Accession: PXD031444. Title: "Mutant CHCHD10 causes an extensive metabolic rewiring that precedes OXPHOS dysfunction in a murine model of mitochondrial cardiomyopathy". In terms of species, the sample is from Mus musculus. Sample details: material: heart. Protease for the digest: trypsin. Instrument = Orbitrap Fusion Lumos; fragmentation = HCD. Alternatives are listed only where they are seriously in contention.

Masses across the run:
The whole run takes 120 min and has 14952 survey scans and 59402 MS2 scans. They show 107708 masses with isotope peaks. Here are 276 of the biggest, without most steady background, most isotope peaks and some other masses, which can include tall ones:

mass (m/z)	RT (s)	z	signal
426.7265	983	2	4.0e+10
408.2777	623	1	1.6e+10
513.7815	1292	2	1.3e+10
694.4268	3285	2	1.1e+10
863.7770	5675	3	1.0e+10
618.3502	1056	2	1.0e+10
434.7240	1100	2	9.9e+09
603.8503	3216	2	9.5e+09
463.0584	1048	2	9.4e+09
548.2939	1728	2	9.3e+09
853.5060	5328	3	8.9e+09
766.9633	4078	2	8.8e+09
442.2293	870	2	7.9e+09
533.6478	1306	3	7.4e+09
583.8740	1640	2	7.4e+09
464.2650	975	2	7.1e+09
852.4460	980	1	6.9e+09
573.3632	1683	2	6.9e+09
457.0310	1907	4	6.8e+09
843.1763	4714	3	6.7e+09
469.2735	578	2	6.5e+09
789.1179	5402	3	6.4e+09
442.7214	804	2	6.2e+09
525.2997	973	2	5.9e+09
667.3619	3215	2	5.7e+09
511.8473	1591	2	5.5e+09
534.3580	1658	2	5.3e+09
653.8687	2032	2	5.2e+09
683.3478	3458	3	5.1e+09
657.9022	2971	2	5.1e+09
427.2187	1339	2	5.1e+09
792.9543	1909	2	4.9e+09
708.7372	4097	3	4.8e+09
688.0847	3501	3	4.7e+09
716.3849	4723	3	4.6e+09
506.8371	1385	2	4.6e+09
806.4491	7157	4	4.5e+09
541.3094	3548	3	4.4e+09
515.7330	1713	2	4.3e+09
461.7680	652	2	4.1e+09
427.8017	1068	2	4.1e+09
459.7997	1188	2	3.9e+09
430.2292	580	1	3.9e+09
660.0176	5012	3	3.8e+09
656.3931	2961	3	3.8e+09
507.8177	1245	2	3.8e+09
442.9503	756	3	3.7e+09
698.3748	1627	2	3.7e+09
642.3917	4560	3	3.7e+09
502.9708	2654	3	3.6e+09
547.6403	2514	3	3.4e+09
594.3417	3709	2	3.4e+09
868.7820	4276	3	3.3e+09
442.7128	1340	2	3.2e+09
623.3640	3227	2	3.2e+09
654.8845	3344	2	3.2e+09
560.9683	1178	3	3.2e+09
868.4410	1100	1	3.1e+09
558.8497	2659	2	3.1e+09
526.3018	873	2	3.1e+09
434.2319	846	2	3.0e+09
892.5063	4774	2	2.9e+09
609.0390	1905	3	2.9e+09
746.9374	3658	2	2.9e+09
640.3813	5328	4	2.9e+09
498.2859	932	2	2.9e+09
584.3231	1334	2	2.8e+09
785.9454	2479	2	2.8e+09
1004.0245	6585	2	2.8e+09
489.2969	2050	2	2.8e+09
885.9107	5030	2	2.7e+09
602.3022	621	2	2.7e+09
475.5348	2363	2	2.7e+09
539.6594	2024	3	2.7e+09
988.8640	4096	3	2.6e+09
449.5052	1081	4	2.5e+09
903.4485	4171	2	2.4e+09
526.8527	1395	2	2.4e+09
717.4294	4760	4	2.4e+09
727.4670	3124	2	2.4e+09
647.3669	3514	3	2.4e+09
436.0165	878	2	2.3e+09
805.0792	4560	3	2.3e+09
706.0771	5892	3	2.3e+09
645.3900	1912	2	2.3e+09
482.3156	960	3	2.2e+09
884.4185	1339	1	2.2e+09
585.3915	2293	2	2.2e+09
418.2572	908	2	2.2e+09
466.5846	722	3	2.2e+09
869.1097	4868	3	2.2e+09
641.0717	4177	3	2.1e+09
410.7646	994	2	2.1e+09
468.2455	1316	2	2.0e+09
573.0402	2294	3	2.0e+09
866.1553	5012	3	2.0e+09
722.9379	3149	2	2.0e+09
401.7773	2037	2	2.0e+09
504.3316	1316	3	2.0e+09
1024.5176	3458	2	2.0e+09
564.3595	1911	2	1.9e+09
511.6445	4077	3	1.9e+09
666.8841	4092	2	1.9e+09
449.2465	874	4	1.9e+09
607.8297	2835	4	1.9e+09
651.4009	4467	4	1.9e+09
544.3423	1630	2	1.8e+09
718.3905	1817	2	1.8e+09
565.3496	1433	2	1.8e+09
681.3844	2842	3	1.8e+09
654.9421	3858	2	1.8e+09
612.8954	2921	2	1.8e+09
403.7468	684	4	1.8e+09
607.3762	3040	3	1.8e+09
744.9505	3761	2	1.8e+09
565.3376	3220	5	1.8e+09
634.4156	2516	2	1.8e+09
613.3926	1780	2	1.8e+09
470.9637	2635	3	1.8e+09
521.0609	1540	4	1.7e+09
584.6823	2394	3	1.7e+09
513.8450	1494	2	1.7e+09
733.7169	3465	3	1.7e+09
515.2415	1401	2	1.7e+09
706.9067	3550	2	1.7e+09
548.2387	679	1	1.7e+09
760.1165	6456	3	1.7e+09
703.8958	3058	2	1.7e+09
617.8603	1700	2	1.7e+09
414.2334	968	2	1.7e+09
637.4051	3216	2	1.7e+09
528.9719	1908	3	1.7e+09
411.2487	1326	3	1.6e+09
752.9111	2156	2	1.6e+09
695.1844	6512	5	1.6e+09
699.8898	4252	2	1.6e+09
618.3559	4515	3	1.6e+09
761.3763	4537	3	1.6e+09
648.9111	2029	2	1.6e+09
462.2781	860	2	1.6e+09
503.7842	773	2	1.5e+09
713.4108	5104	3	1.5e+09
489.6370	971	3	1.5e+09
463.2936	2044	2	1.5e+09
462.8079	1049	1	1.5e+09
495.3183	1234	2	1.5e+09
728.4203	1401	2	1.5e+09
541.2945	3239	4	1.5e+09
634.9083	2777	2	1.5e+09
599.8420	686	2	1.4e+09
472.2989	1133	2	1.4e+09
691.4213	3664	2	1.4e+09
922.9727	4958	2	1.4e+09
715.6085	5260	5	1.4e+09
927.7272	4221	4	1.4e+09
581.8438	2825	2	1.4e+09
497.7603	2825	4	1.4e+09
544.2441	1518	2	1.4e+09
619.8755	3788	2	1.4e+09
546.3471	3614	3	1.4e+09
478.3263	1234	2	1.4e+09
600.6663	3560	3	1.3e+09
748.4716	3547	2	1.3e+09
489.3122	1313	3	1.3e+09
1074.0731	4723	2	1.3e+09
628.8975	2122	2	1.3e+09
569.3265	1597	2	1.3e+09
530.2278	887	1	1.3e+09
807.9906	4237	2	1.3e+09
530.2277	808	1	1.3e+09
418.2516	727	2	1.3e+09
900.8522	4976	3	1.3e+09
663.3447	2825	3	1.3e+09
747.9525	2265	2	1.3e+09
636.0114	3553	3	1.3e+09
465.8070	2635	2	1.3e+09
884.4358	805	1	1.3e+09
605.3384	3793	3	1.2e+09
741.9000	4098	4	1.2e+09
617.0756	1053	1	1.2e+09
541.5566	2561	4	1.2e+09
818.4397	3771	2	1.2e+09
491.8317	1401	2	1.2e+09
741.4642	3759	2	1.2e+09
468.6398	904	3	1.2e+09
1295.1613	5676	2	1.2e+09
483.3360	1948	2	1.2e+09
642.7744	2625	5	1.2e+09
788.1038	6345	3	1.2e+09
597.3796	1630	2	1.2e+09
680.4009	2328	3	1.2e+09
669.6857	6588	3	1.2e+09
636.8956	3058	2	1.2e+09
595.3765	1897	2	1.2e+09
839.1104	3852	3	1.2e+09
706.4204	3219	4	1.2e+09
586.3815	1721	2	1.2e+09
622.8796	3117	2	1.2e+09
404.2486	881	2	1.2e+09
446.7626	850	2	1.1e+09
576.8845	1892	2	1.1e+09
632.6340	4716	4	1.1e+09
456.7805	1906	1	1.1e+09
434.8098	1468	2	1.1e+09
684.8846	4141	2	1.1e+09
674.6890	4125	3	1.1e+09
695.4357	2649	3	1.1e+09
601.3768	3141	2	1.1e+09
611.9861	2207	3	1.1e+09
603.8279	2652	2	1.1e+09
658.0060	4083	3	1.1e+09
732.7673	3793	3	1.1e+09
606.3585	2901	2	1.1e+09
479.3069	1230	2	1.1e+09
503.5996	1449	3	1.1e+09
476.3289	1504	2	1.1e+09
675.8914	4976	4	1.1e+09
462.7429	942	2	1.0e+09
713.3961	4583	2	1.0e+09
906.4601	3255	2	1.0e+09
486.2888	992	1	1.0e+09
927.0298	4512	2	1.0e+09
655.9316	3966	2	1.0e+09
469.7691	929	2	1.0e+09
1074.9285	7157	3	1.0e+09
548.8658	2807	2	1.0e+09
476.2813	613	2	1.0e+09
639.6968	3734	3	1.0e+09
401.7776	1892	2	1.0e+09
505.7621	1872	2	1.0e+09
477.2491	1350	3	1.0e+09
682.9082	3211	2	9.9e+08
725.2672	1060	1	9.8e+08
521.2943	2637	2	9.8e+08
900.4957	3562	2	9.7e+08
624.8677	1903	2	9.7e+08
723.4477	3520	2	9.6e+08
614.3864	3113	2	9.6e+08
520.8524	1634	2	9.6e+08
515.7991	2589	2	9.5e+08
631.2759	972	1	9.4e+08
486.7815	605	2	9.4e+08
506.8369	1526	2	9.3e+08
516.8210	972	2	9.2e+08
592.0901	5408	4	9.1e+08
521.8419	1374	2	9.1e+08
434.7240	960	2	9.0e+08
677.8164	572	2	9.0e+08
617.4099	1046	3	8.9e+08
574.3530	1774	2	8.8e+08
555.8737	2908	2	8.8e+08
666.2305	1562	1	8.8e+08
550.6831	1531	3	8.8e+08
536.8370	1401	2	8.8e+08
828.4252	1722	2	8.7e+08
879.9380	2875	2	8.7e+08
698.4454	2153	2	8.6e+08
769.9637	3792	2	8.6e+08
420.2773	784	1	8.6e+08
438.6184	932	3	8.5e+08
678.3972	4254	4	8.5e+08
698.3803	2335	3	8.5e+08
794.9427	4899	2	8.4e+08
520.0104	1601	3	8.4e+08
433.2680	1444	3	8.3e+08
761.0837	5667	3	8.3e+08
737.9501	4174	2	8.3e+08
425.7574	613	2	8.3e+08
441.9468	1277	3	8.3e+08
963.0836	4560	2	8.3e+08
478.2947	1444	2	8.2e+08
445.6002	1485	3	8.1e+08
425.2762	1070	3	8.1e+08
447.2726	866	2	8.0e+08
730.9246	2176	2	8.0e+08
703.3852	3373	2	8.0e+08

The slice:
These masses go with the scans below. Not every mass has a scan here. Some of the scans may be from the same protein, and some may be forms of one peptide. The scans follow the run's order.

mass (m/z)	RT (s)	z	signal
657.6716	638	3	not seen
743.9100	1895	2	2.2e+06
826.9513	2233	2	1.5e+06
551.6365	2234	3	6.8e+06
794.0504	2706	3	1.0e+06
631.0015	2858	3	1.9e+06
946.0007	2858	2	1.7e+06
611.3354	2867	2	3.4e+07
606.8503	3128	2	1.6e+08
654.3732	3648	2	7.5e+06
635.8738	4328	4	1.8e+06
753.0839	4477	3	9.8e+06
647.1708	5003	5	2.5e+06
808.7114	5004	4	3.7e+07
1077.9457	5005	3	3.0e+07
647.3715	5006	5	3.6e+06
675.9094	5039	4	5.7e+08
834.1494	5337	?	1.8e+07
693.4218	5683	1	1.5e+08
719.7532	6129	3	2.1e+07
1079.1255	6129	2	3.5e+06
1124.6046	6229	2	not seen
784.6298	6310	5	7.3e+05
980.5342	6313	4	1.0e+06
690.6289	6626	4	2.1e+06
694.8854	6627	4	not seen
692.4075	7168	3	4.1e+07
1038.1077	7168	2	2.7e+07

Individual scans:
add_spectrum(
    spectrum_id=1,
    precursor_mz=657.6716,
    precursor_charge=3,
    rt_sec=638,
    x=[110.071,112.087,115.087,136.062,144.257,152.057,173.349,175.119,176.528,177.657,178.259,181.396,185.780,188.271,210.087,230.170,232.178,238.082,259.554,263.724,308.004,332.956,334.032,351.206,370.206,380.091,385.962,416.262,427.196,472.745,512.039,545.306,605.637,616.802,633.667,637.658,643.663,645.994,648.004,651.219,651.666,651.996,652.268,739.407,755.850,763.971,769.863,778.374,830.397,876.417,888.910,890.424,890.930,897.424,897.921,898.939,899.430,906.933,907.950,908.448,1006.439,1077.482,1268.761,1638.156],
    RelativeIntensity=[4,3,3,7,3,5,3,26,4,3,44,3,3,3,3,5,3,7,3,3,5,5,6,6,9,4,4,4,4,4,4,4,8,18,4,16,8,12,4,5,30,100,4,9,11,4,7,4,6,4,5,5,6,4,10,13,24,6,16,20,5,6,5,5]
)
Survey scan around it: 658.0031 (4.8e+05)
Suggested sequence: [TMTpro]-RYDSNSGGEREIQR - 99%
Identified fragments: imm(R-NH3) at 112.087 | y1 at 175.119 | y5^2 at 351.206 | b3^2 at 370.206 | y3 at 416.262 | y8^2 at 472.745 | y4 at 545.306 | y11^2 at 616.802 | precursor-H2O^3 at 651.666 | precursor-NH3^3 at 651.996 | b3 at 739.407 | y13^2 at 755.850 | b11-NH3^2 at 769.863 | b11^2 at 778.374 | b13-NH3^2 at 890.424 | b13-NH3^2+i at 890.930 | b13^2 at 898.939

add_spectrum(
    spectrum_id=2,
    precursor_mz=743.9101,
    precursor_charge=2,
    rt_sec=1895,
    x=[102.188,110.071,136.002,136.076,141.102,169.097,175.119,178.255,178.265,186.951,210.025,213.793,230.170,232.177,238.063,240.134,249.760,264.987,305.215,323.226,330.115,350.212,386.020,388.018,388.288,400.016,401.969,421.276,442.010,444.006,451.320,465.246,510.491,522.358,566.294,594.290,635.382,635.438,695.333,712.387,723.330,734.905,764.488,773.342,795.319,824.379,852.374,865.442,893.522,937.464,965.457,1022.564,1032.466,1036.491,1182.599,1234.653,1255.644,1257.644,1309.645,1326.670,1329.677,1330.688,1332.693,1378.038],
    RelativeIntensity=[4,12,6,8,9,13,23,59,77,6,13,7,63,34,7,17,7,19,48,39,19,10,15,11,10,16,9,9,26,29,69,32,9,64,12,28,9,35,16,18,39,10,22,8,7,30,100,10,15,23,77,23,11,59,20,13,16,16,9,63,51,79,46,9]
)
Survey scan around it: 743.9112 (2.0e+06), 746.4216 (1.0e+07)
Suggested sequence: [TMTpro]-C[Carbamidomethyl]EEELAK[TMTpro] - 99%
Identified fragments: whole tag at 305.215 | y1 at 451.320 | b1 at 465.246 | y2 at 522.358 | a2 at 566.294 | b2 at 594.290 | y3 at 635.438 | a3 at 695.333 | b3 at 723.330 | precursor-H2O^2 at 734.905 | y4 at 764.488 | a4 at 824.379 | b4 at 852.374 | y5 at 893.522 | a5 at 937.464 | b5 at 965.457 | y6 at 1022.564 | b6 at 1036.491

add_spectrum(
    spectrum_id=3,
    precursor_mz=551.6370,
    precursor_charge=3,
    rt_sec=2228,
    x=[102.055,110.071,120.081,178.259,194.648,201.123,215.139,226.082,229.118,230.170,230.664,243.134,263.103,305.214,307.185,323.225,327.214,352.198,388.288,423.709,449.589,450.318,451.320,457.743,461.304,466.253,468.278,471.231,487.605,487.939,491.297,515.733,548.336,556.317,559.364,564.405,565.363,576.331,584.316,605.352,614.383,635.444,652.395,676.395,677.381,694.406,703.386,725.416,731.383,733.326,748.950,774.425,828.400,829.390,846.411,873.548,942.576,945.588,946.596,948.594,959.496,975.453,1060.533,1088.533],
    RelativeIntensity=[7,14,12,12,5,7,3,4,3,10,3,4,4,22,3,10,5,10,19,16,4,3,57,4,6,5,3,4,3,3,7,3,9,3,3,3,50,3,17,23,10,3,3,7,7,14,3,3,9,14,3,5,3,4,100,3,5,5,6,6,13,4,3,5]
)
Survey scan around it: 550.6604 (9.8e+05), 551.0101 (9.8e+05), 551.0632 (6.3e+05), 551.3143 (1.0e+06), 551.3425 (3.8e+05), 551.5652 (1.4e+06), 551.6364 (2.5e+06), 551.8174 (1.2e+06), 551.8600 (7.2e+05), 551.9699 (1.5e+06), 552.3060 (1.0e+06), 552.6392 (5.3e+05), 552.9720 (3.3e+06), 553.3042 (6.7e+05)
Suggested sequence: LGRQEFDLENK[TMTpro] - 99%
Identified fragments: imm(E) at 102.055 | imm(F) at 120.081 | internal DL-CO at 201.123 | internal LE-CO at 215.139 | internal DL at 229.118 | internal LE at 243.134 | internal FD at 263.103 | whole tag at 305.214 | b3 at 327.214 | b7^2 at 423.709 | y1 at 451.320 | internal GRQE at 471.231 | y2-NH3 at 548.336 | a5 at 556.317 | y2 at 565.363 | b5 at 584.316 | y3-H2O at 676.395 | y3-NH3 at 677.381 | y3 at 694.406 | a6 at 703.386 | b6 at 731.383 | b7-H2O at 828.400 | b7-NH3 at 829.390 | b7 at 846.411 | b8 at 959.496 | b9 at 1088.533

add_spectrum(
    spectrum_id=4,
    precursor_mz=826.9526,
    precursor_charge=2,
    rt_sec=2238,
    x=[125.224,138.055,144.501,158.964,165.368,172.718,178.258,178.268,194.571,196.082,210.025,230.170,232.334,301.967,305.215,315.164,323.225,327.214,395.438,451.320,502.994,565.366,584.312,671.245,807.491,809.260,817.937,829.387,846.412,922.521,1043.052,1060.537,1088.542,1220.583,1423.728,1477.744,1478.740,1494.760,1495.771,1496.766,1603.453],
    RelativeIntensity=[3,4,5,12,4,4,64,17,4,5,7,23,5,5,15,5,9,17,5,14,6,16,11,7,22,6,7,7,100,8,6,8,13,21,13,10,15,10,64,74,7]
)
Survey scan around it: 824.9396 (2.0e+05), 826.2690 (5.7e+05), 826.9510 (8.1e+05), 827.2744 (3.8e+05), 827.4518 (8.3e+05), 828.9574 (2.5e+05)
Same neutral mass as scan 3, at another charge and at about the same time. Shared peaks include that scan's b3, b5, b7, b9, y1 and y2.
Suggested sequence: LGRQEFDLENK[TMTpro] - 99%
Identified fragments: whole tag at 305.215 | b3 at 327.214 | y1 at 451.320 | y2 at 565.366 | b5 at 584.312 | y4 at 807.491 | precursor-H2O^2 at 817.937 | b7-NH3 at 829.387 | b7 at 846.412 | y5 at 922.521 | a9 at 1060.537 | b9 at 1088.542

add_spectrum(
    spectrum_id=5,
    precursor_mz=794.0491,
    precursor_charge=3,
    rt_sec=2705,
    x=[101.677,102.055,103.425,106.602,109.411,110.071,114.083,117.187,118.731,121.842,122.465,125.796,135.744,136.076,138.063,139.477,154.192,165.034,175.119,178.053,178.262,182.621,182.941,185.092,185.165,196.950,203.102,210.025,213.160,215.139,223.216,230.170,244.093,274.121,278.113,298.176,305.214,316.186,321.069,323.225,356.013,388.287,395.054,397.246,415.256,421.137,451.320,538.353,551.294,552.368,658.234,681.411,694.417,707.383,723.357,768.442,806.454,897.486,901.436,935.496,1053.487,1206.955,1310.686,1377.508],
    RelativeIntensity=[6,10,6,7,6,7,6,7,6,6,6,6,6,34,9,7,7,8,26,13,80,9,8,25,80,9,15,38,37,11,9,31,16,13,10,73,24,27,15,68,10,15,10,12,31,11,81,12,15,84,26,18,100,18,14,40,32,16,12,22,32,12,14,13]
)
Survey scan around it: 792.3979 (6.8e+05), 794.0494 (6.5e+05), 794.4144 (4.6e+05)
Suggested sequence: TTIVIC[Carbamidomethyl]C[Carbamidomethyl]SPSSYNESETK[TMTpro] - 99%
Identified fragments: imm(E) at 102.055 | imm(Y) at 136.076 | b2-H2O at 185.092 | b2 at 203.102 | b3-H2O at 298.176 | whole tag at 305.214 | b3 at 316.186 | b4-H2O at 397.246 | b4 at 415.256 | y1 at 451.320 | y2 at 552.368 | y3 at 681.411 | y10^2 at 723.357 | y4 at 768.442 | y5 at 897.486

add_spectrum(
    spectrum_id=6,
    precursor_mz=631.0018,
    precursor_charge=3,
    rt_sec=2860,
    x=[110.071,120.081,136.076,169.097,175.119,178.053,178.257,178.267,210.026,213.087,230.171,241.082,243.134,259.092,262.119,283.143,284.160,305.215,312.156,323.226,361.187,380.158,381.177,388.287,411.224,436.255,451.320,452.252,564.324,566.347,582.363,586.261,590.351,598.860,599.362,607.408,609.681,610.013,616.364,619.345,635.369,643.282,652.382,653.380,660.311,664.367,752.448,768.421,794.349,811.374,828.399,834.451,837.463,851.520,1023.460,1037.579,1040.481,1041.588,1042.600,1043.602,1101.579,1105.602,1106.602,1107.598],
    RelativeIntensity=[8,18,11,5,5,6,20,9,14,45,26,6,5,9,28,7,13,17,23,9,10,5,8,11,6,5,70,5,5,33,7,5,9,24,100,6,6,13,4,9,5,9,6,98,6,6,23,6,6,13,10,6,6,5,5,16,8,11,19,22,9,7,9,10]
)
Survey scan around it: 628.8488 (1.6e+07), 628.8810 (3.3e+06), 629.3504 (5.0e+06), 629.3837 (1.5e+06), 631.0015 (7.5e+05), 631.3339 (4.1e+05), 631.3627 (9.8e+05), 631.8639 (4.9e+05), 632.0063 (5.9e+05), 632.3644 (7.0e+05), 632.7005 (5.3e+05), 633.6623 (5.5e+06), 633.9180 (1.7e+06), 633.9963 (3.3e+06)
Suggested sequence: FNVANGGPAPDVVSDK[TMTpro] - 99%
Identified fragments: imm(F) at 120.081 | b2 at 262.119 | internal GGPA at 283.143 | whole tag at 305.215 | internal PDV at 312.156 | b3 at 361.187 | internal PAPD at 381.177 | internal PDVV at 411.224 | y1 at 451.320 | y2 at 566.347 | b6-NH3 at 586.261 | y3-H2O at 635.369 | b7-NH3 at 643.282 | y3 at 653.380 | b7 at 660.311 | y11-H2O^2 at 664.367 | y4 at 752.448 | b9-NH3 at 811.374 | b9 at 828.399 | y5 at 851.520 | b11-NH3 at 1023.460 | b11 at 1040.481

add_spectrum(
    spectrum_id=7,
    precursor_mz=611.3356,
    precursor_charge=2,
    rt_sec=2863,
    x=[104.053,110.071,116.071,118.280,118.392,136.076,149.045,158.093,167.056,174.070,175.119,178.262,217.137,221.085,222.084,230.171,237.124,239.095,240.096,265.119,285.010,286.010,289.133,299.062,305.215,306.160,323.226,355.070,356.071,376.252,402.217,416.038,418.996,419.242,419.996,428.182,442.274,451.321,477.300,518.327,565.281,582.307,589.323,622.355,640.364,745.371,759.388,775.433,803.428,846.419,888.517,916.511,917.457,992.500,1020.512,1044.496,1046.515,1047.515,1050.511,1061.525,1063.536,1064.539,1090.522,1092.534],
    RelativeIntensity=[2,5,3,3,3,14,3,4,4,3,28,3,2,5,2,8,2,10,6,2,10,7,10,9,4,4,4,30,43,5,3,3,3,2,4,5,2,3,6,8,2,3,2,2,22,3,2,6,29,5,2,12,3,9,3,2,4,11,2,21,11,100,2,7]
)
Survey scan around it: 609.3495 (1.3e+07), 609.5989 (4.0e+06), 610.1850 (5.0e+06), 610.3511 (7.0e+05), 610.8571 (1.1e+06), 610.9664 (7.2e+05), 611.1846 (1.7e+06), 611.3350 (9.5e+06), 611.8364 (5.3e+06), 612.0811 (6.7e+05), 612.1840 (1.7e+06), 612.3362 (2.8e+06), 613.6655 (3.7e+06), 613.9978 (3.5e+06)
Suggested sequence: [TMTpro]-ATYYIMR - 99%
Identified fragments: imm(M) at 104.053 | imm(Y) at 136.076 | y1-NH3 at 158.093 | y1 at 175.119 | y2-NH3 at 289.133 | whole tag at 305.215 | y2 at 306.160 | b1 at 376.252 | y3-NH3 at 402.217 | y3 at 419.242 | internal TYY at 428.182 | b2 at 477.300 | y4-NH3 at 565.281 | y4 at 582.307 | b3-H2O at 622.355 | b3 at 640.364 | y5 at 745.371 | a4 at 775.433 | b4 at 803.428 | y6 at 846.419 | a5 at 888.517 | b5 at 916.511

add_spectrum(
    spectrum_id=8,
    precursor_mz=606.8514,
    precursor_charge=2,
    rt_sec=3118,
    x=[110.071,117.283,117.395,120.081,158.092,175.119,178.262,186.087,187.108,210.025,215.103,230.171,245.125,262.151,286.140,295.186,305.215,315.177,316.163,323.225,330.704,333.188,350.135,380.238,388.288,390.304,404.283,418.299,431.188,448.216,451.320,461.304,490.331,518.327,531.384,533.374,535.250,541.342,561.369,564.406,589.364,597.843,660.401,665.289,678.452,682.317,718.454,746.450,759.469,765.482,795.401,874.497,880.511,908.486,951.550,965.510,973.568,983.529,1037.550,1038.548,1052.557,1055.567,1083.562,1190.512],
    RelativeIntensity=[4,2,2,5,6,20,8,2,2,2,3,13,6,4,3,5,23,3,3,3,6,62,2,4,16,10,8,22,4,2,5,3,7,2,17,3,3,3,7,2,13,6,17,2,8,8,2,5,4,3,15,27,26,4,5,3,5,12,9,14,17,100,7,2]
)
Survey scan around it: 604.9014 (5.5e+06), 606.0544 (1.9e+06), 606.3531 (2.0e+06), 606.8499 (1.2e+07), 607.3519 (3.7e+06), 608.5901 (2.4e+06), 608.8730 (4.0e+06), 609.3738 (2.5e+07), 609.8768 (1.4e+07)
Suggested sequence: [TMTpro]-IIFSDASR - 99%
Identified fragments: imm(F) at 120.081 | y1-NH3 at 158.092 | y1 at 175.119 | y2-NH3 at 245.125 | y2 at 262.151 | whole tag at 305.215 | y3-H2O at 315.177 | y3-NH3 at 316.163 | y3 at 333.188 | internal FSD at 350.135 | a1 at 390.304 | b1 at 418.299 | y4-NH3 at 431.188 | y4 at 448.216 | b2 at 531.384 | y5 at 535.250 | precursor-H2O^2 at 597.843 | y6-NH3 at 665.289 | b3 at 678.452 | y6 at 682.317 | b4 at 765.482 | y7 at 795.401 | b5 at 880.511 | b6 at 951.550

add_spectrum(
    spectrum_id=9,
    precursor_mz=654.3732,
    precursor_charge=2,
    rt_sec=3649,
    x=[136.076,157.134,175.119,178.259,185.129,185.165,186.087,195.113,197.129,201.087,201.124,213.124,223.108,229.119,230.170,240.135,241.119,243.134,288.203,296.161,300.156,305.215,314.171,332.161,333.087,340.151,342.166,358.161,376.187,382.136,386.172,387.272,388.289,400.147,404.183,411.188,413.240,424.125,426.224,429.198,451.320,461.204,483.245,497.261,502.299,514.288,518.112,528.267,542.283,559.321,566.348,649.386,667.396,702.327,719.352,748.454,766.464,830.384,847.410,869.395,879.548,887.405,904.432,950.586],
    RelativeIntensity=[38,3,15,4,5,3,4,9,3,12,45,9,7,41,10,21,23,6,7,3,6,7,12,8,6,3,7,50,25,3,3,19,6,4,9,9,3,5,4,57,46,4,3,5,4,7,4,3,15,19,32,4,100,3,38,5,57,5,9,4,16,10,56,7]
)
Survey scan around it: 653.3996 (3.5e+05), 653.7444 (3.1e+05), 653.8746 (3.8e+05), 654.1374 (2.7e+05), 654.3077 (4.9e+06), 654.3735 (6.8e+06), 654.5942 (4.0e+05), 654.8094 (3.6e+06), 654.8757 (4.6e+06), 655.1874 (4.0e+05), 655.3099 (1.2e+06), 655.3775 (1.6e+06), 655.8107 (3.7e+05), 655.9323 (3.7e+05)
Suggested sequence: DLEALVTDK[TMTpro] - 99%
Identified fragments: internal AL-CO at 157.134 | internal AL at 185.129 | internal EA at 201.087 | a2 at 201.124 | b2 at 229.119 | internal LE at 243.134 | internal LEA-H2O at 296.161 | whole tag at 305.215 | internal LEA at 314.171 | b3-H2O at 340.151 | b3 at 358.161 | b4-H2O at 411.188 | internal EALV at 413.240 | b4 at 429.198 | y1 at 451.320 | a5 at 514.288 | b5 at 542.283 | y2 at 566.348 | y3-H2O at 649.386 | y3 at 667.396 | y4-H2O at 748.454 | y4 at 766.464 | y5 at 879.548 | y6 at 950.586

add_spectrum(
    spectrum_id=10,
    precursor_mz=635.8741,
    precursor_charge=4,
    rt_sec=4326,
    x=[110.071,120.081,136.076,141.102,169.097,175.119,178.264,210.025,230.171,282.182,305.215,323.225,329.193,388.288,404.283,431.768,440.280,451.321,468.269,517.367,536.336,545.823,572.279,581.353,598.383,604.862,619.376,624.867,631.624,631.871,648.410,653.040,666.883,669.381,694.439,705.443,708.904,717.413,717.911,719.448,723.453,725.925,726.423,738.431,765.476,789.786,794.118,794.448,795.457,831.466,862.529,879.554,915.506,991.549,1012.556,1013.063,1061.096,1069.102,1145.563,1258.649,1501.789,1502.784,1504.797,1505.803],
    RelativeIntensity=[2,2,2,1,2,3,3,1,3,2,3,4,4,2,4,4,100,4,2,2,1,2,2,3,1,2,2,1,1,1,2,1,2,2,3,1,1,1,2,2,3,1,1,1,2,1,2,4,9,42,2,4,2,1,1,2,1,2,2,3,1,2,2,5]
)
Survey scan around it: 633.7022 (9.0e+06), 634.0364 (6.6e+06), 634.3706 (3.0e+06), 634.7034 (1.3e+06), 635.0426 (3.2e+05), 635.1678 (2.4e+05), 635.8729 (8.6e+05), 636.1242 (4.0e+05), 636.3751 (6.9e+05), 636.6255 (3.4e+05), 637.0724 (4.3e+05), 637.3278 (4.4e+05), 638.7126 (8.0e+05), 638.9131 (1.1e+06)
Suggested sequence: [TMTpro]-VIMATNRIETLDPALIRPGR - 99%
Identified fragments: internal PA-CO at 141.102 | internal PA at 169.097 | y1 at 175.119 | internal PAL at 282.182 | whole tag at 305.215 | y3 at 329.193 | b1 at 404.283 | y8-NH3^2 at 431.768 | y8^2 at 440.280 | y4-NH3 at 468.269 | b2 at 517.367 | b7^2 at 545.823 | y5-NH3 at 581.353 | y5 at 598.383 | y11^2 at 604.862 | b3 at 648.410 | b9^2 at 666.883 | y12^2 at 669.381 | y6-NH3 at 694.439 | b10^2 at 717.413 | b10^2+i at 717.911 | b4 at 719.448 | y13^2 at 725.925 | y13^2+i at 726.423 | y7-NH3 at 765.476 | y14-NH3^2 at 795.457 | b12^2 at 831.466 | y8-NH3 at 862.529 | y8 at 879.554 | b14^2 at 915.506 | y18^2 at 1012.556 | y18^2+i at 1013.063 | y19^2 at 1069.102

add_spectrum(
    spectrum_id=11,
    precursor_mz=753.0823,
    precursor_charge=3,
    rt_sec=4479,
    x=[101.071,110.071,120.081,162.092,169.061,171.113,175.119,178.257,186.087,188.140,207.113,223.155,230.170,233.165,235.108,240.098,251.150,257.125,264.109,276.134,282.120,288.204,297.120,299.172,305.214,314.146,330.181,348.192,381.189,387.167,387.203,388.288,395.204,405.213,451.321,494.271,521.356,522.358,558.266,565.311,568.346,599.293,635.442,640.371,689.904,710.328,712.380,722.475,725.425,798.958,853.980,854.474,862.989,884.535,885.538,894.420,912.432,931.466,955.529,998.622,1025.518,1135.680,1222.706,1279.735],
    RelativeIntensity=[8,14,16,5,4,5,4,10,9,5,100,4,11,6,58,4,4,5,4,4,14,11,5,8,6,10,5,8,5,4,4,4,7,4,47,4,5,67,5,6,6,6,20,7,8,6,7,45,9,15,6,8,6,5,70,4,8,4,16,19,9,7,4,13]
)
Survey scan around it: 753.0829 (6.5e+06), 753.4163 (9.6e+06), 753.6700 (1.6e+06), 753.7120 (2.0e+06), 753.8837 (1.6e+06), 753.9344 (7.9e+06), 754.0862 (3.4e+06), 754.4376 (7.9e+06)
Suggested sequence: SFIGQQFAVGSHIYSIAK[TMTpro] - 99%
Identified fragments: imm(Q) at 101.071 | imm(H) at 110.071 | imm(F) at 120.081 | internal IG at 171.113 | internal GQ at 186.087 | a2 at 207.113 | internal HI-CO at 223.155 | b2 at 235.108 | internal HI at 251.150 | internal QQ at 257.125 | internal GSH-H2O at 264.109 | internal QF at 276.134 | internal GSH at 282.120 | internal IGQ at 299.172 | whole tag at 305.214 | internal GQQ at 314.146 | b3-H2O at 330.181 | b3 at 348.192 | internal VGSH at 381.189 | b4-H2O at 387.203 | internal GSHI at 395.204 | b4 at 405.213 | y1 at 451.321 | y2 at 522.358 | y7^2 at 568.346 | y3 at 635.442 | y9^2 at 640.371 | y10^2 at 689.904 | y4 at 722.475 | y11^2 at 725.425 | y12^2 at 798.958 | y13-H2O^2 at 853.980 | y13-NH3^2 at 854.474 | y13^2 at 862.989 | y5 at 885.538 | y15^2 at 955.529 | y6 at 998.622 | y7 at 1135.680 | y8 at 1222.706 | y9 at 1279.735

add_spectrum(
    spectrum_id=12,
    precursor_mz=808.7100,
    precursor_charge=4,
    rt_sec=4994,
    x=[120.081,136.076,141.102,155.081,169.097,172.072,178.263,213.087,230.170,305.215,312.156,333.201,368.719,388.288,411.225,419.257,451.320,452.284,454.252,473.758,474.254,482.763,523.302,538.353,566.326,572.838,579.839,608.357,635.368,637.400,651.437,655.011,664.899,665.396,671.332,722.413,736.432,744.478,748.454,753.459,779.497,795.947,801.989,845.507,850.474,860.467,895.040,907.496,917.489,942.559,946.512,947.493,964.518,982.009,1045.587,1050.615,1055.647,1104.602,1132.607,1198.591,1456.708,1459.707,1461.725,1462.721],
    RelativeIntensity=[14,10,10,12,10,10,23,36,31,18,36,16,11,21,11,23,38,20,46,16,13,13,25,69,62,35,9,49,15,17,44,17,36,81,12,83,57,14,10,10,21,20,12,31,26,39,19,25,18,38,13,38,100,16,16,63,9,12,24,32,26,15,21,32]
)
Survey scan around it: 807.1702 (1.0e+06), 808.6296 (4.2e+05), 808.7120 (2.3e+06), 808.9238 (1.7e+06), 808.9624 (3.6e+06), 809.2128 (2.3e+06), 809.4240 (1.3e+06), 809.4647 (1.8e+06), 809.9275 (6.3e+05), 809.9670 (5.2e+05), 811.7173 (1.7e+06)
Suggested sequence: [TMTpro]-FNVANGGPAPDVVSDK[TMTpro]IYQISK[TMTpro] - 99%
Identified fragments: imm(F) at 120.081 | imm(Y) at 136.076 | internal PA-CO at 141.102 | internal GP at 155.081 | internal PA at 169.097 | internal NG at 172.072 | internal PD at 213.087 | whole tag at 305.215 | internal PDV at 312.156 | internal PDVV at 411.225 | y1 at 451.320 | b1 at 452.284 | y2 at 538.353 | b2 at 566.326 | internal SDK[TMTpro] at 635.368 | a3 at 637.400 | y3 at 651.437 | b3 at 665.396 | b4 at 736.432 | y7^2 at 744.478 | internal SDK[TMTpro]I at 748.454 | y4 at 779.497 | y8^2 at 801.989 | y9^2 at 845.507 | b5 at 850.474 | y10^2 at 895.040 | b6 at 907.496 | y5 at 942.559 | b7-H2O at 946.512 | b7-NH3 at 947.493 | b7 at 964.518 | y13^2 at 1050.615 | y6 at 1055.647 | b9 at 1132.607

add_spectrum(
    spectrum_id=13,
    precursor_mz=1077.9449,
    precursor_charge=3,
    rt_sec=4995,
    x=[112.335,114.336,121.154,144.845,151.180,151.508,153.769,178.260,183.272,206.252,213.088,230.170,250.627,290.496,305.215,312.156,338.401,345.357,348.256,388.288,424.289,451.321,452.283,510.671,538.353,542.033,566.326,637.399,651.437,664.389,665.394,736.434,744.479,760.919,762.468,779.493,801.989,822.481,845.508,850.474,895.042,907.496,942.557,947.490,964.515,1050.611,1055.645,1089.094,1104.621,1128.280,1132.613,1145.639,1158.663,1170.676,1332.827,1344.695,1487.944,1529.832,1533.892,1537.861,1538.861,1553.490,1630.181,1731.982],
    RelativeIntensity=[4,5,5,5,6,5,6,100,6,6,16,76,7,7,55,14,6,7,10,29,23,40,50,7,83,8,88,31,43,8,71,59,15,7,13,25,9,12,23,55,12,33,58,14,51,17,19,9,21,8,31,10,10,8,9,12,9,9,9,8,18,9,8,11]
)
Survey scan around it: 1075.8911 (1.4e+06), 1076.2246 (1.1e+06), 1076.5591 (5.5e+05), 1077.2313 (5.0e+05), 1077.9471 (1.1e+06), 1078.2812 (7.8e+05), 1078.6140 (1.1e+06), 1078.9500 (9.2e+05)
The same neutral mass as scan 12, at another charge and at about the same time. Recurring here: that scan's y4, y5, y6, y7^2, y8^2, y9^2, y10^2 and y13^2.
Suggested sequence: [TMTpro]-FNVANGGPAPDVVSDK[TMTpro]IYQISK[TMTpro] - 99%
Identified fragments: internal PD at 213.088 | whole tag at 305.215 | internal PDV at 312.156 | a1 at 424.289 | y1 at 451.321 | b1 at 452.283 | y2 at 538.353 | b2 at 566.326 | a3 at 637.399 | y3 at 651.437 | b3 at 665.394 | b4 at 736.434 | y7^2 at 744.479 | y4-NH3 at 762.468 | y4 at 779.493 | y8^2 at 801.989 | a5 at 822.481 | y9^2 at 845.508 | b5 at 850.474 | y10^2 at 895.042 | b6 at 907.496 | y5 at 942.557 | b7-NH3 at 947.490 | b7 at 964.515 | y13^2 at 1050.611 | y6 at 1055.645 | b16^2 at 1089.094 | a9 at 1104.621 | b9 at 1132.613 | b17^2 at 1145.639 | b11 at 1344.695 | y7 at 1487.944

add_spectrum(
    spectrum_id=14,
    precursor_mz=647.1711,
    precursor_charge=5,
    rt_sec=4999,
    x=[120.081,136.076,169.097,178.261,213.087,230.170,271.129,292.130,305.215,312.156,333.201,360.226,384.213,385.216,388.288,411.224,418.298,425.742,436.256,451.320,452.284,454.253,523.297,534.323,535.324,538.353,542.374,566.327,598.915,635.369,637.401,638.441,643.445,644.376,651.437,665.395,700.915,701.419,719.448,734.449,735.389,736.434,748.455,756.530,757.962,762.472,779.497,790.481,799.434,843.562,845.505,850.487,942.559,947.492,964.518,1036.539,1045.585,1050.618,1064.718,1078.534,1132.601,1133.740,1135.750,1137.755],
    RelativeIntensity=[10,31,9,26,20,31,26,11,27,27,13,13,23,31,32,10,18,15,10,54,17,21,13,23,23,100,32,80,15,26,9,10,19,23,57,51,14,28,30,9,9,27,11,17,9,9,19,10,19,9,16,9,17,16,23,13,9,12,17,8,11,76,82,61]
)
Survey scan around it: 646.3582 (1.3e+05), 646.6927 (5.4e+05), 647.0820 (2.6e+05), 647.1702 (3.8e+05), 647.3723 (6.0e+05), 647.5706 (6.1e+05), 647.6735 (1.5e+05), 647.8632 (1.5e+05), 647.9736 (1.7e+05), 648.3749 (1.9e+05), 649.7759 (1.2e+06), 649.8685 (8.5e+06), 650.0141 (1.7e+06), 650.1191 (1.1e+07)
The same neutral mass as scan 13, in a different charge state and at about the same time. Shared peaks include scan 13's b9, y1, y2, y3, y4, y5, y9^2 and y13^2.
Suggested sequence: [TMTpro]-FNVANGGPAPDVVSDK[TMTpro]IYQISK[TMTpro] - 99%
Identified fragments: imm(F) at 120.081 | imm(Y) at 136.076 | whole tag at 305.215 | internal PDV at 312.156 | internal PDVV at 411.224 | y1 at 451.320 | b1 at 452.284 | y2 at 538.353 | b2 at 566.327 | internal SDK[TMTpro] at 635.369 | a3 at 637.401 | y3 at 651.437 | b3 at 665.395 | b4 at 736.434 | internal SDK[TMTpro]I at 748.455 | y4-NH3 at 762.472 | y4 at 779.497 | y9^2 at 845.505 | y5 at 942.559 | b7-NH3 at 947.492 | b7 at 964.518 | y13^2 at 1050.618 | b9 at 1132.601

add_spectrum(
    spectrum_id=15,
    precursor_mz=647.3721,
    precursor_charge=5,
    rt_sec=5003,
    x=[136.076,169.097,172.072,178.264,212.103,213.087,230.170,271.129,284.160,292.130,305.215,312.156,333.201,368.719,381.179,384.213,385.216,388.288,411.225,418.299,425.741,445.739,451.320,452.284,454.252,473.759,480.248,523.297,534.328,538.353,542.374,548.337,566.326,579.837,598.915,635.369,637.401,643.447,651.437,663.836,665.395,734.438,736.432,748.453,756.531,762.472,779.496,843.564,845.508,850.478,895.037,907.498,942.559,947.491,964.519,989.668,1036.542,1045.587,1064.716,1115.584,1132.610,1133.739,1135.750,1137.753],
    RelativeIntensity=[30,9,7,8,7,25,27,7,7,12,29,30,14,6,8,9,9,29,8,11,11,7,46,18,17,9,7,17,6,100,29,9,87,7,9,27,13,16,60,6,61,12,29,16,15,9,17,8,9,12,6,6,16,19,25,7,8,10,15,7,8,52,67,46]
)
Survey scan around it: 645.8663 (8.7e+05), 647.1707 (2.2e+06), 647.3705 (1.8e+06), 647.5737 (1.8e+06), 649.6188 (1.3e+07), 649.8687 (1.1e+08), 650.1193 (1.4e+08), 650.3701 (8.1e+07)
Suggested sequence: [TMTpro]-FNVANGGPAPDVVSDK[TMTpro]IYQISK[TMTpro] with an M+1 precursor - 99%
Identified fragments: imm(Y) at 136.076 | internal PA at 169.097 | internal NG at 172.072 | internal GGP at 212.103 | internal PD at 213.087 | internal YQ at 292.130 | whole tag at 305.215 | internal PDV at 312.156 | internal PAPD at 381.179 | internal PDVV at 411.225 | y1 at 451.320 | b1 at 452.284 | internal PAPDV at 480.248 | y2 at 538.353 | internal DK[TMTpro] at 548.337 | b2 at 566.326 | internal SDK[TMTpro] at 635.369 | a3 at 637.401 | y3 at 651.437 | b3 at 665.395 | internal VSDK[TMTpro] at 734.438 | b4 at 736.432 | internal SDK[TMTpro]I at 748.453 | y4-NH3 at 762.472 | y4 at 779.496 | y9^2 at 845.508 | b5 at 850.478 | y10^2 at 895.037 | b6 at 907.498 | y5 at 942.559 | b7-NH3 at 947.491 | b7 at 964.519 | b9-NH3 at 1115.584 | b9 at 1132.610

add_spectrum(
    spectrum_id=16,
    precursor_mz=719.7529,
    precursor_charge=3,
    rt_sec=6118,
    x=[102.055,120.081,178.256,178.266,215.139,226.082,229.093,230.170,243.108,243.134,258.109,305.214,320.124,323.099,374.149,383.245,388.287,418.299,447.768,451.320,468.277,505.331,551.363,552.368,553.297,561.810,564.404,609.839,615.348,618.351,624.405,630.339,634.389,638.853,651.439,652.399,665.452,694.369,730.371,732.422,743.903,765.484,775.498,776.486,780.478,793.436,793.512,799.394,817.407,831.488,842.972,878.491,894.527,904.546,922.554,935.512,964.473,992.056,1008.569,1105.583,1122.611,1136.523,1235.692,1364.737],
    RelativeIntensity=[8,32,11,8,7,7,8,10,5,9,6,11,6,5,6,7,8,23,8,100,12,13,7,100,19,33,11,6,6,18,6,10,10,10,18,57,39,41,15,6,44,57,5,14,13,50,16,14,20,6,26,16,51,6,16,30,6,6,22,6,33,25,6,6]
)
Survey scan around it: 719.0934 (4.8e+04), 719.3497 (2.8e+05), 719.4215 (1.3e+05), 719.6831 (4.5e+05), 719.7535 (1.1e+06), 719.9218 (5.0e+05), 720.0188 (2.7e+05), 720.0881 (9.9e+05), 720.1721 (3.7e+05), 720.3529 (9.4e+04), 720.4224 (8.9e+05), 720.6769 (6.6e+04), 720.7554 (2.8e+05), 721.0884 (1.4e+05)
Suggested sequence: [TMTpro]-ISFLENNLEQLTK[TMTpro] - 99%
Identified fragments: imm(E) at 102.055 | imm(F) at 120.081 | internal LT at 215.139 | internal NN at 229.093 | internal LE at 243.134 | internal EQ at 258.109 | whole tag at 305.214 | b1 at 418.299 | y1 at 451.320 | b2 at 505.331 | y2 at 552.368 | a3 at 624.405 | b3-H2O at 634.389 | b3 at 652.399 | y3 at 665.452 | b4 at 765.484 | y4-H2O at 775.498 | y4-NH3 at 776.486 | y4 at 793.512 | b5 at 894.527 | y5-H2O at 904.546 | y5 at 922.554 | b6 at 1008.569 | b7-NH3 at 1105.583 | b7 at 1122.611 | b8 at 1235.692 | b9 at 1364.737
Probable co-eluting peptide: [TMTpro]-NALEVYQHQVVVANILESIK[TMTpro]/4 at m/z 719.67, with y2 at 564.404 | y3 at 651.439 | b4 at 732.422 | y4 at 780.478 | b5 at 831.488

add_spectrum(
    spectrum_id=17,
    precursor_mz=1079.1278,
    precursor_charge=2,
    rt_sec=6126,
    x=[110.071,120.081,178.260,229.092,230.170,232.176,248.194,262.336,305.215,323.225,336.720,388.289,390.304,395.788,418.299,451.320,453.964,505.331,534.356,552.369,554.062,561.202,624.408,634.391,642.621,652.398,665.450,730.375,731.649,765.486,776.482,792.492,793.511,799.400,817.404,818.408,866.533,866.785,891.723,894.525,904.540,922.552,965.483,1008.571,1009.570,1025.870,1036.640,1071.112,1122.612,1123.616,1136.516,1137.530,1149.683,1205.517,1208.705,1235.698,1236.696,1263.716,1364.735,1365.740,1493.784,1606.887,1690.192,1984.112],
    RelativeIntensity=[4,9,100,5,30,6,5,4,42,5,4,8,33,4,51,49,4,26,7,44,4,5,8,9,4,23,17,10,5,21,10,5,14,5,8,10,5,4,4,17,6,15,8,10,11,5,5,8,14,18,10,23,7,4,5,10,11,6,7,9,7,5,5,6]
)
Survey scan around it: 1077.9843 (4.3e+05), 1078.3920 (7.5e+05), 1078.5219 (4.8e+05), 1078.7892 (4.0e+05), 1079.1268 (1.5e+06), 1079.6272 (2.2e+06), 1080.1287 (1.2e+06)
The same neutral mass as scan 16, at another charge and at about the same time. The peaks in common include scan 16's b7, b8, b9, y1, y2, y3, y4 and y5.
Suggested sequence: [TMTpro]-ISFLENNLEQLTK[TMTpro] - 99%
Identified fragments: imm(F) at 120.081 | internal NN at 229.092 | whole tag at 305.215 | a1 at 390.304 | b1 at 418.299 | y1 at 451.320 | b2 at 505.331 | y2-H2O at 534.356 | y2 at 552.369 | a3 at 624.408 | b3-H2O at 634.391 | b3 at 652.398 | y3 at 665.450 | b4 at 765.486 | y4-NH3 at 776.482 | y4 at 793.511 | a5 at 866.533 | b5 at 894.525 | y5-H2O at 904.540 | y5 at 922.552 | b6 at 1008.571 | b6+i at 1009.570 | b7 at 1122.612 | b7+i at 1123.616 | y7 at 1149.683 | b8 at 1235.698 | b8+i at 1236.696 | y8 at 1263.716 | b9 at 1364.735 | b9+i at 1365.740

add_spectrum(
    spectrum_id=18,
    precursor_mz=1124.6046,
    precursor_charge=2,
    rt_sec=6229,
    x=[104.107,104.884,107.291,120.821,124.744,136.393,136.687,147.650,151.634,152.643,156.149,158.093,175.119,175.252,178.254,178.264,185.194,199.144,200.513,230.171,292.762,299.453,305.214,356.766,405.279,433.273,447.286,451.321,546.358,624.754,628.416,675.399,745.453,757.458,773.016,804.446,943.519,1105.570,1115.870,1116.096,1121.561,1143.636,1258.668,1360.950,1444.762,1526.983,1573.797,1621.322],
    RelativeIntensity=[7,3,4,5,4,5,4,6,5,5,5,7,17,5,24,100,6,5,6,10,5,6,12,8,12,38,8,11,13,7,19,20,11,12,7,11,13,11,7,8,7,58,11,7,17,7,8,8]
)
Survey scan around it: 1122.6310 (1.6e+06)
Suggested sequence: [TMTpro]-QLEESVDSLGEELVQLR - 99%
Identified fragments: y1-NH3 at 158.093 | y1 at 175.119 | whole tag at 305.214 | a1 at 405.279 | b1 at 433.273 | b2 at 546.358 | y5 at 628.416 | b3 at 675.399 | y6 at 757.458 | b4 at 804.446 | y8 at 943.519 | b7 at 1105.570 | precursor-NH3^2 at 1116.096 | y10 at 1143.636 | y11 at 1258.668 | y13 at 1444.762 | y14 at 1573.797

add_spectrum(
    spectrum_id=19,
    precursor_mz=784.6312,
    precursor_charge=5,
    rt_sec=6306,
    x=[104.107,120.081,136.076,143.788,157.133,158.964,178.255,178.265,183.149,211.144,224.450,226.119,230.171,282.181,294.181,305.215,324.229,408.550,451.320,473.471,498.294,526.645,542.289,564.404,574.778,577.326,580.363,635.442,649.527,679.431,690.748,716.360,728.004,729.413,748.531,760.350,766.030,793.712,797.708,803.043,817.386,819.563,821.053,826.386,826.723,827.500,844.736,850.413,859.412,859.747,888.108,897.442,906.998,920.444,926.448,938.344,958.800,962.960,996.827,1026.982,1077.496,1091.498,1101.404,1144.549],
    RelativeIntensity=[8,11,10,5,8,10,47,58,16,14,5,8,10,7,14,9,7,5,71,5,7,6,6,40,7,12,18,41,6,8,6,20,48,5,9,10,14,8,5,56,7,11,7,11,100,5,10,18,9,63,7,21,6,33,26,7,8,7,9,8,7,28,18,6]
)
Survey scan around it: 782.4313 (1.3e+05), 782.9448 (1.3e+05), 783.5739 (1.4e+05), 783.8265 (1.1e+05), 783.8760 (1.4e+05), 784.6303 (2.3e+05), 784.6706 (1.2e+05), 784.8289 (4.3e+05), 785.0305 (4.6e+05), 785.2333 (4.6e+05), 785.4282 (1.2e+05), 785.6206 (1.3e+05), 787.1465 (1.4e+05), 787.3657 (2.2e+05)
Suggested sequence: [TMTpro]-LYAESYERDPSGHDQEPQAVLSPLIAIALK[TMTpro] - 99%
Identified fragments: imm(Y) at 136.076 | internal PL-CO at 183.149 | internal PL at 211.144 | internal PQ at 226.119 | whole tag at 305.215 | internal PLI at 324.229 | y1 at 451.320 | y2 at 564.404 | y3 at 635.442 | b9^2 at 716.360 | b16^3 at 728.004 | y4 at 748.531 | b17^3 at 760.350 | b18^3 at 803.043 | y5 at 819.563 | b19^3 at 826.723 | b20^3 at 859.747 | b21^3 at 897.442 | b22^3 at 926.448 | b23^3 at 958.800 | b14^2 at 962.960 | b15^2 at 1026.982 | b16^2 at 1091.498

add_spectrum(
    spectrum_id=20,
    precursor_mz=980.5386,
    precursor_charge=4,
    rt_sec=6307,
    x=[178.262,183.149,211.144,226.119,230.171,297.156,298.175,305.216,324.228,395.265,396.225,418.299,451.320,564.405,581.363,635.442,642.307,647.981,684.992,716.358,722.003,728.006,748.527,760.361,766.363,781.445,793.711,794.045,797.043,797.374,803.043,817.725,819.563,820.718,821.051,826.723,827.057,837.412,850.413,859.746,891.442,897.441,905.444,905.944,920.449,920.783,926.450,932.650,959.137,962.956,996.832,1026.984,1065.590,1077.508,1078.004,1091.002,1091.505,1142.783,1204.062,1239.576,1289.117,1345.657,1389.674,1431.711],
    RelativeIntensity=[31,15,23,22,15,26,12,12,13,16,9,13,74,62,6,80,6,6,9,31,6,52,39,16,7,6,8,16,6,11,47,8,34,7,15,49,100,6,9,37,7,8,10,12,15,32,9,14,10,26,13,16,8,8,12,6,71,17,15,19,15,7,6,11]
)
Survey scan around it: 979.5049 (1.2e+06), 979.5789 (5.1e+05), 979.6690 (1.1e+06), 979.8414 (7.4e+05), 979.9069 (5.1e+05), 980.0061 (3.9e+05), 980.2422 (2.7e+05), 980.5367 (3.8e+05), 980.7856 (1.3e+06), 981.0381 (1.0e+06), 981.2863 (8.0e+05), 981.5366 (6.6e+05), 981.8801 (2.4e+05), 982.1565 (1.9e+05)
The same neutral mass as scan 19, at another charge and at about the same time. Recurring here: that scan's b20^3, b21^3, b22^3, y1, y2, y3, y4 and y5.
Suggested sequence: [TMTpro]-LYAESYERDPSGHDQEPQAVLSPLIAIALK[TMTpro] - 99%
Identified fragments: internal PL-CO at 183.149 | internal PL at 211.144 | internal PQ at 226.119 | internal PQA at 297.156 | internal LSP at 298.175 | whole tag at 305.216 | internal PLI at 324.228 | internal PLIA at 395.265 | internal PQAV at 396.225 | b1 at 418.299 | y1 at 451.320 | y2 at 564.405 | b2 at 581.363 | y3 at 635.442 | b14^3 at 642.307 | b15^3 at 684.992 | b9^2 at 716.358 | b16^3 at 728.006 | y4 at 748.527 | b17^3 at 760.361 | b4 at 781.445 | b18^3 at 803.043 | y5 at 819.563 | b19^3 at 826.723 | b19^3+i at 827.057 | b20^3 at 859.746 | b21^3 at 897.441 | b13^2 at 905.444 | b13^2+i at 905.944 | b22^3 at 926.450 | y6 at 932.650 | b14^2 at 962.956 | b15^2 at 1026.984 | b16^2 at 1091.505 | y8 at 1142.783 | b18^2 at 1204.062 | b19^2 at 1239.576 | b20^2 at 1289.117 | b21^2 at 1345.657 | b9 at 1431.711

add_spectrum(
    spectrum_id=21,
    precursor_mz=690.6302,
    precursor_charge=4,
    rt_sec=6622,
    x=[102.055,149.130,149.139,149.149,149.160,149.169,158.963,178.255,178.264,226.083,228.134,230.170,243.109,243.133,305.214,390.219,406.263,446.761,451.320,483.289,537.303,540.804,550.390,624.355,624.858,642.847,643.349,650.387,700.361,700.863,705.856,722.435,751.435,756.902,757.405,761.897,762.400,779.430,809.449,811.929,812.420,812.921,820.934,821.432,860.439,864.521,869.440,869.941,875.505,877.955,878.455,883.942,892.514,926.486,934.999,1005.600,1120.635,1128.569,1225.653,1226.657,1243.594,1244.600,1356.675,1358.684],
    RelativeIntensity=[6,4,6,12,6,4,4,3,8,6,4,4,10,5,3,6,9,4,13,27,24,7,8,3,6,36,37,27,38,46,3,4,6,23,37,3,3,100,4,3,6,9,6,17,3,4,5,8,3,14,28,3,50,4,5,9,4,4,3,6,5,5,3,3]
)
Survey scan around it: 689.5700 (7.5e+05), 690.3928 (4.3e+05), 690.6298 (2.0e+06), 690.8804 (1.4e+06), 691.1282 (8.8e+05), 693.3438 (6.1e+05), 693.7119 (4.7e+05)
Suggested sequence: [TMTpro]-TMLELLNQLDGFDSRGDVK[TMTpro] - 99%
Identified fragments: imm(E) at 102.055 | internal LN at 228.134 | internal NQ at 243.109 | internal LE at 243.133 | whole tag at 305.214 | b1 at 406.263 | y1 at 451.320 | y6^2 at 483.289 | b2 at 537.303 | y7^2 at 540.804 | y2 at 550.390 | y9^2 at 642.847 | y9^2+i at 643.349 | b3 at 650.387 | y10^2 at 700.361 | y10^2+i at 700.863 | y4 at 722.435 | a4 at 751.435 | y11^2 at 756.902 | y11^2+i at 757.405 | b4 at 779.430 | y12-H2O^2 at 811.929 | y12-NH3^2 at 812.420 | y12-NH3^2+i at 812.921 | y12^2 at 820.934 | a5 at 864.521 | y13-NH3^2 at 869.440 | y13-NH3^2+i at 869.941 | y13^2 at 877.955 | y13^2+i at 878.455 | b5 at 892.514 | b6 at 1005.600

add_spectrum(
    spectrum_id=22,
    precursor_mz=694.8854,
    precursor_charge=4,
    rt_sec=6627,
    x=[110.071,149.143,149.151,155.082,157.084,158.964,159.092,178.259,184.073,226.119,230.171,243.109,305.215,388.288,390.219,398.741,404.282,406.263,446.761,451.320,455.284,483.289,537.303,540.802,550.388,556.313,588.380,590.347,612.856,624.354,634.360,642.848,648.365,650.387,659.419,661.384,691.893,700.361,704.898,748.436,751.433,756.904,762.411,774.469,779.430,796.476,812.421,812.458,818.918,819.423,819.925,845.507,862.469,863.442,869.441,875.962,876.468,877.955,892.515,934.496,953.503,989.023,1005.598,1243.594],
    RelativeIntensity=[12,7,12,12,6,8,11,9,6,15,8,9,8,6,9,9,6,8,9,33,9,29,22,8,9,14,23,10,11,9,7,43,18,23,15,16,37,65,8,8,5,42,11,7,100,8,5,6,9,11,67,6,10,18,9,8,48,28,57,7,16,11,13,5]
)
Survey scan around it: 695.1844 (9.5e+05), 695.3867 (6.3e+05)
Suggested sequence: [TMTpro]-TM[Oxidation]LELLNQLDGFDSRGDVK[TMTpro] with an M+1 precursor - 90%
Identified fragments: whole tag at 305.215 | b1 at 406.263 | y1 at 451.320 | y6^2 at 483.289 | y7^2 at 540.802 | y2 at 550.388 | y9^2 at 642.848 | y10^2 at 700.361 | y11^2 at 756.904 | y12-NH3^2 at 812.421 | y13-NH3^2 at 869.441 | y13^2 at 877.955 | y14^2 at 934.496

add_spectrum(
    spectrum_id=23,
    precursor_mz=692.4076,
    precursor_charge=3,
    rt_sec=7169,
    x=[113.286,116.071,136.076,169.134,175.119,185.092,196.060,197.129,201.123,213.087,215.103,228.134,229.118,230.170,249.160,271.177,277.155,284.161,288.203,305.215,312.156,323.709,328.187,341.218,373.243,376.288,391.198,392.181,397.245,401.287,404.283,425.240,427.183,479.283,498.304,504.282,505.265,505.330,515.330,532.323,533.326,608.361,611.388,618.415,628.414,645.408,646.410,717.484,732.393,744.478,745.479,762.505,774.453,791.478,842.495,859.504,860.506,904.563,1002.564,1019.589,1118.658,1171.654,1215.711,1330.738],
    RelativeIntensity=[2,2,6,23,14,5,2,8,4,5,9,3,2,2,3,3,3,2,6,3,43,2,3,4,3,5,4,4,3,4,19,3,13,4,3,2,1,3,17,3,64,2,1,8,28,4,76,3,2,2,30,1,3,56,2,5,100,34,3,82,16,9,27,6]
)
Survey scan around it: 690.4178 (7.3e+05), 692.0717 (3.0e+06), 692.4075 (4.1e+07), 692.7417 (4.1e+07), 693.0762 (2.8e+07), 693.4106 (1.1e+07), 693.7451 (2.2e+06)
Suggested sequence: [TMTpro]-VEIVDPVDIYLNLLR - 99%
Identified fragments: imm(Y) at 136.076 | internal PV-CO at 169.134 | y1 at 175.119 | internal DP-CO at 185.092 | internal PV at 197.129 | internal DI-CO at 201.123 | internal DP at 213.087 | internal VD at 215.103 | internal LN at 228.134 | internal DI at 229.118 | internal IY-CO at 249.160 | y2-NH3 at 271.177 | internal IY at 277.155 | y2 at 288.203 | whole tag at 305.215 | internal VDP at 312.156 | internal IVD at 328.187 | internal LNL at 341.218 | a1 at 376.288 | internal YLN at 391.198 | internal DIY at 392.181 | y3 at 401.287 | b1 at 404.283 | internal IVDP at 425.240 | internal DPVD at 427.183 | y4-NH3 at 498.304 | internal IYLN at 504.282 | internal DIYL at 505.265 | a2 at 505.330 | y4 at 515.330 | b2 at 533.326 | y10^2 at 608.361 | y5-NH3 at 611.388 | a3 at 618.415 | y5 at 628.414 | b3 at 646.410 | a4 at 717.484 | b4 at 745.479 | y6-NH3 at 774.453 | y6 at 791.478 | b5-H2O at 842.495 | b5 at 860.506 | y7 at 904.563 | y8-NH3 at 1002.564 | y8 at 1019.589 | y9 at 1118.658 | b8 at 1171.654 | y10 at 1215.711 | y11 at 1330.738

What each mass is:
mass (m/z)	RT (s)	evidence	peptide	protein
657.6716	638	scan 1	[TMTpro]-RYDSNSGGEREIQR	Psmc1
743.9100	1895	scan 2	[TMTpro]-C[Carbamidomethyl]EEELAK[TMTpro]	Kif5b
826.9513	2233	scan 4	LGRQEFDLENK[TMTpro]	Pgm5
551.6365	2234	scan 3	LGRQEFDLENK[TMTpro]	Pgm5
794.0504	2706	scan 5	TTIVIC[Carbamidomethyl]C[Carbamidomethyl]SPSSYNESETK[TMTpro]	Kif5b
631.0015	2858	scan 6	FNVANGGPAPDVVSDK[TMTpro]	Pgm5
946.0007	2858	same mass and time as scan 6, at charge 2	FNVANGGPAPDVVSDK[TMTpro]	Pgm5
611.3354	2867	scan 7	[TMTpro]-ATYYIMR	Pgm5
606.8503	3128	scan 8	[TMTpro]-IIFSDASR	Pgm5
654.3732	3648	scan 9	DLEALVTDK[TMTpro]	Pgm5
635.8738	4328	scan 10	[TMTpro]-VIMATNRIETLDPALIRPGR	Psmc1
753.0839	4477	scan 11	SFIGQQFAVGSHIYSIAK[TMTpro]	Pgm5
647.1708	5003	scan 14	[TMTpro]-FNVANGGPAPDVVSDK[TMTpro]IYQISK[TMTpro]	Pgm5
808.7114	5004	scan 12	[TMTpro]-FNVANGGPAPDVVSDK[TMTpro]IYQISK[TMTpro]	Pgm5
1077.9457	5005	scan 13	[TMTpro]-FNVANGGPAPDVVSDK[TMTpro]IYQISK[TMTpro]	Pgm5
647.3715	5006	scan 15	[TMTpro]-FNVANGGPAPDVVSDK[TMTpro]IYQISK[TMTpro] with an M+1 precursor	Pgm5
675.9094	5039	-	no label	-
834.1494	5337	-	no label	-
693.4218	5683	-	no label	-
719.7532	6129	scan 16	[TMTpro]-ISFLENNLEQLTK[TMTpro]	Kif5b (or a close relative)
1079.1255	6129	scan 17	[TMTpro]-ISFLENNLEQLTK[TMTpro]	Kif5b (or a close relative)
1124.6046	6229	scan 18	[TMTpro]-QLEESVDSLGEELVQLR	Kif5b
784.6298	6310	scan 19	[TMTpro]-LYAESYERDPSGHDQEPQAVLSPLIAIALK[TMTpro]	Pgm5
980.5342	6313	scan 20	[TMTpro]-LYAESYERDPSGHDQEPQAVLSPLIAIALK[TMTpro]	Pgm5
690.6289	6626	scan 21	[TMTpro]-TMLELLNQLDGFDSRGDVK[TMTpro]	Psmc1
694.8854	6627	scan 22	[TMTpro]-TM[Oxidation]LELLNQLDGFDSRGDVK[TMTpro] with an M+1 precursor	Psmc1
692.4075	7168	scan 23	[TMTpro]-VEIVDPVDIYLNLLR	Pgm5
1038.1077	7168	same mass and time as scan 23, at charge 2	[TMTpro]-VEIVDPVDIYLNLLR	Pgm5

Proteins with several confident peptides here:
- Scans 1, 10, 21 and 22: 3 peptides of 26S proteasome regulatory subunit 4 (Psmc1, P62192). These scans cover residues 294-346 of its 440 residues.
- Scans 2, 5, 16, 17 and 18: 4 peptides of Kinesin-1 heavy chain (Kif5b, Q61768). These scans cover residues 296-313, 421-427, 659-675 and 832-844 of its 963 residues. 1 of the peptides could also come from a close relative.
- Scans 3, 4, 6, 7, 8, 9, 11, 12, 13, 14, 15, 19, 20 and 23: 9 peptides of Phosphoglucomutase-like protein 5 (Pgm5, Q8BZF8). These scans cover residues 136-157, 175-185, 191-205, 442-475, 497-504 and 521-550 of its 567 residues.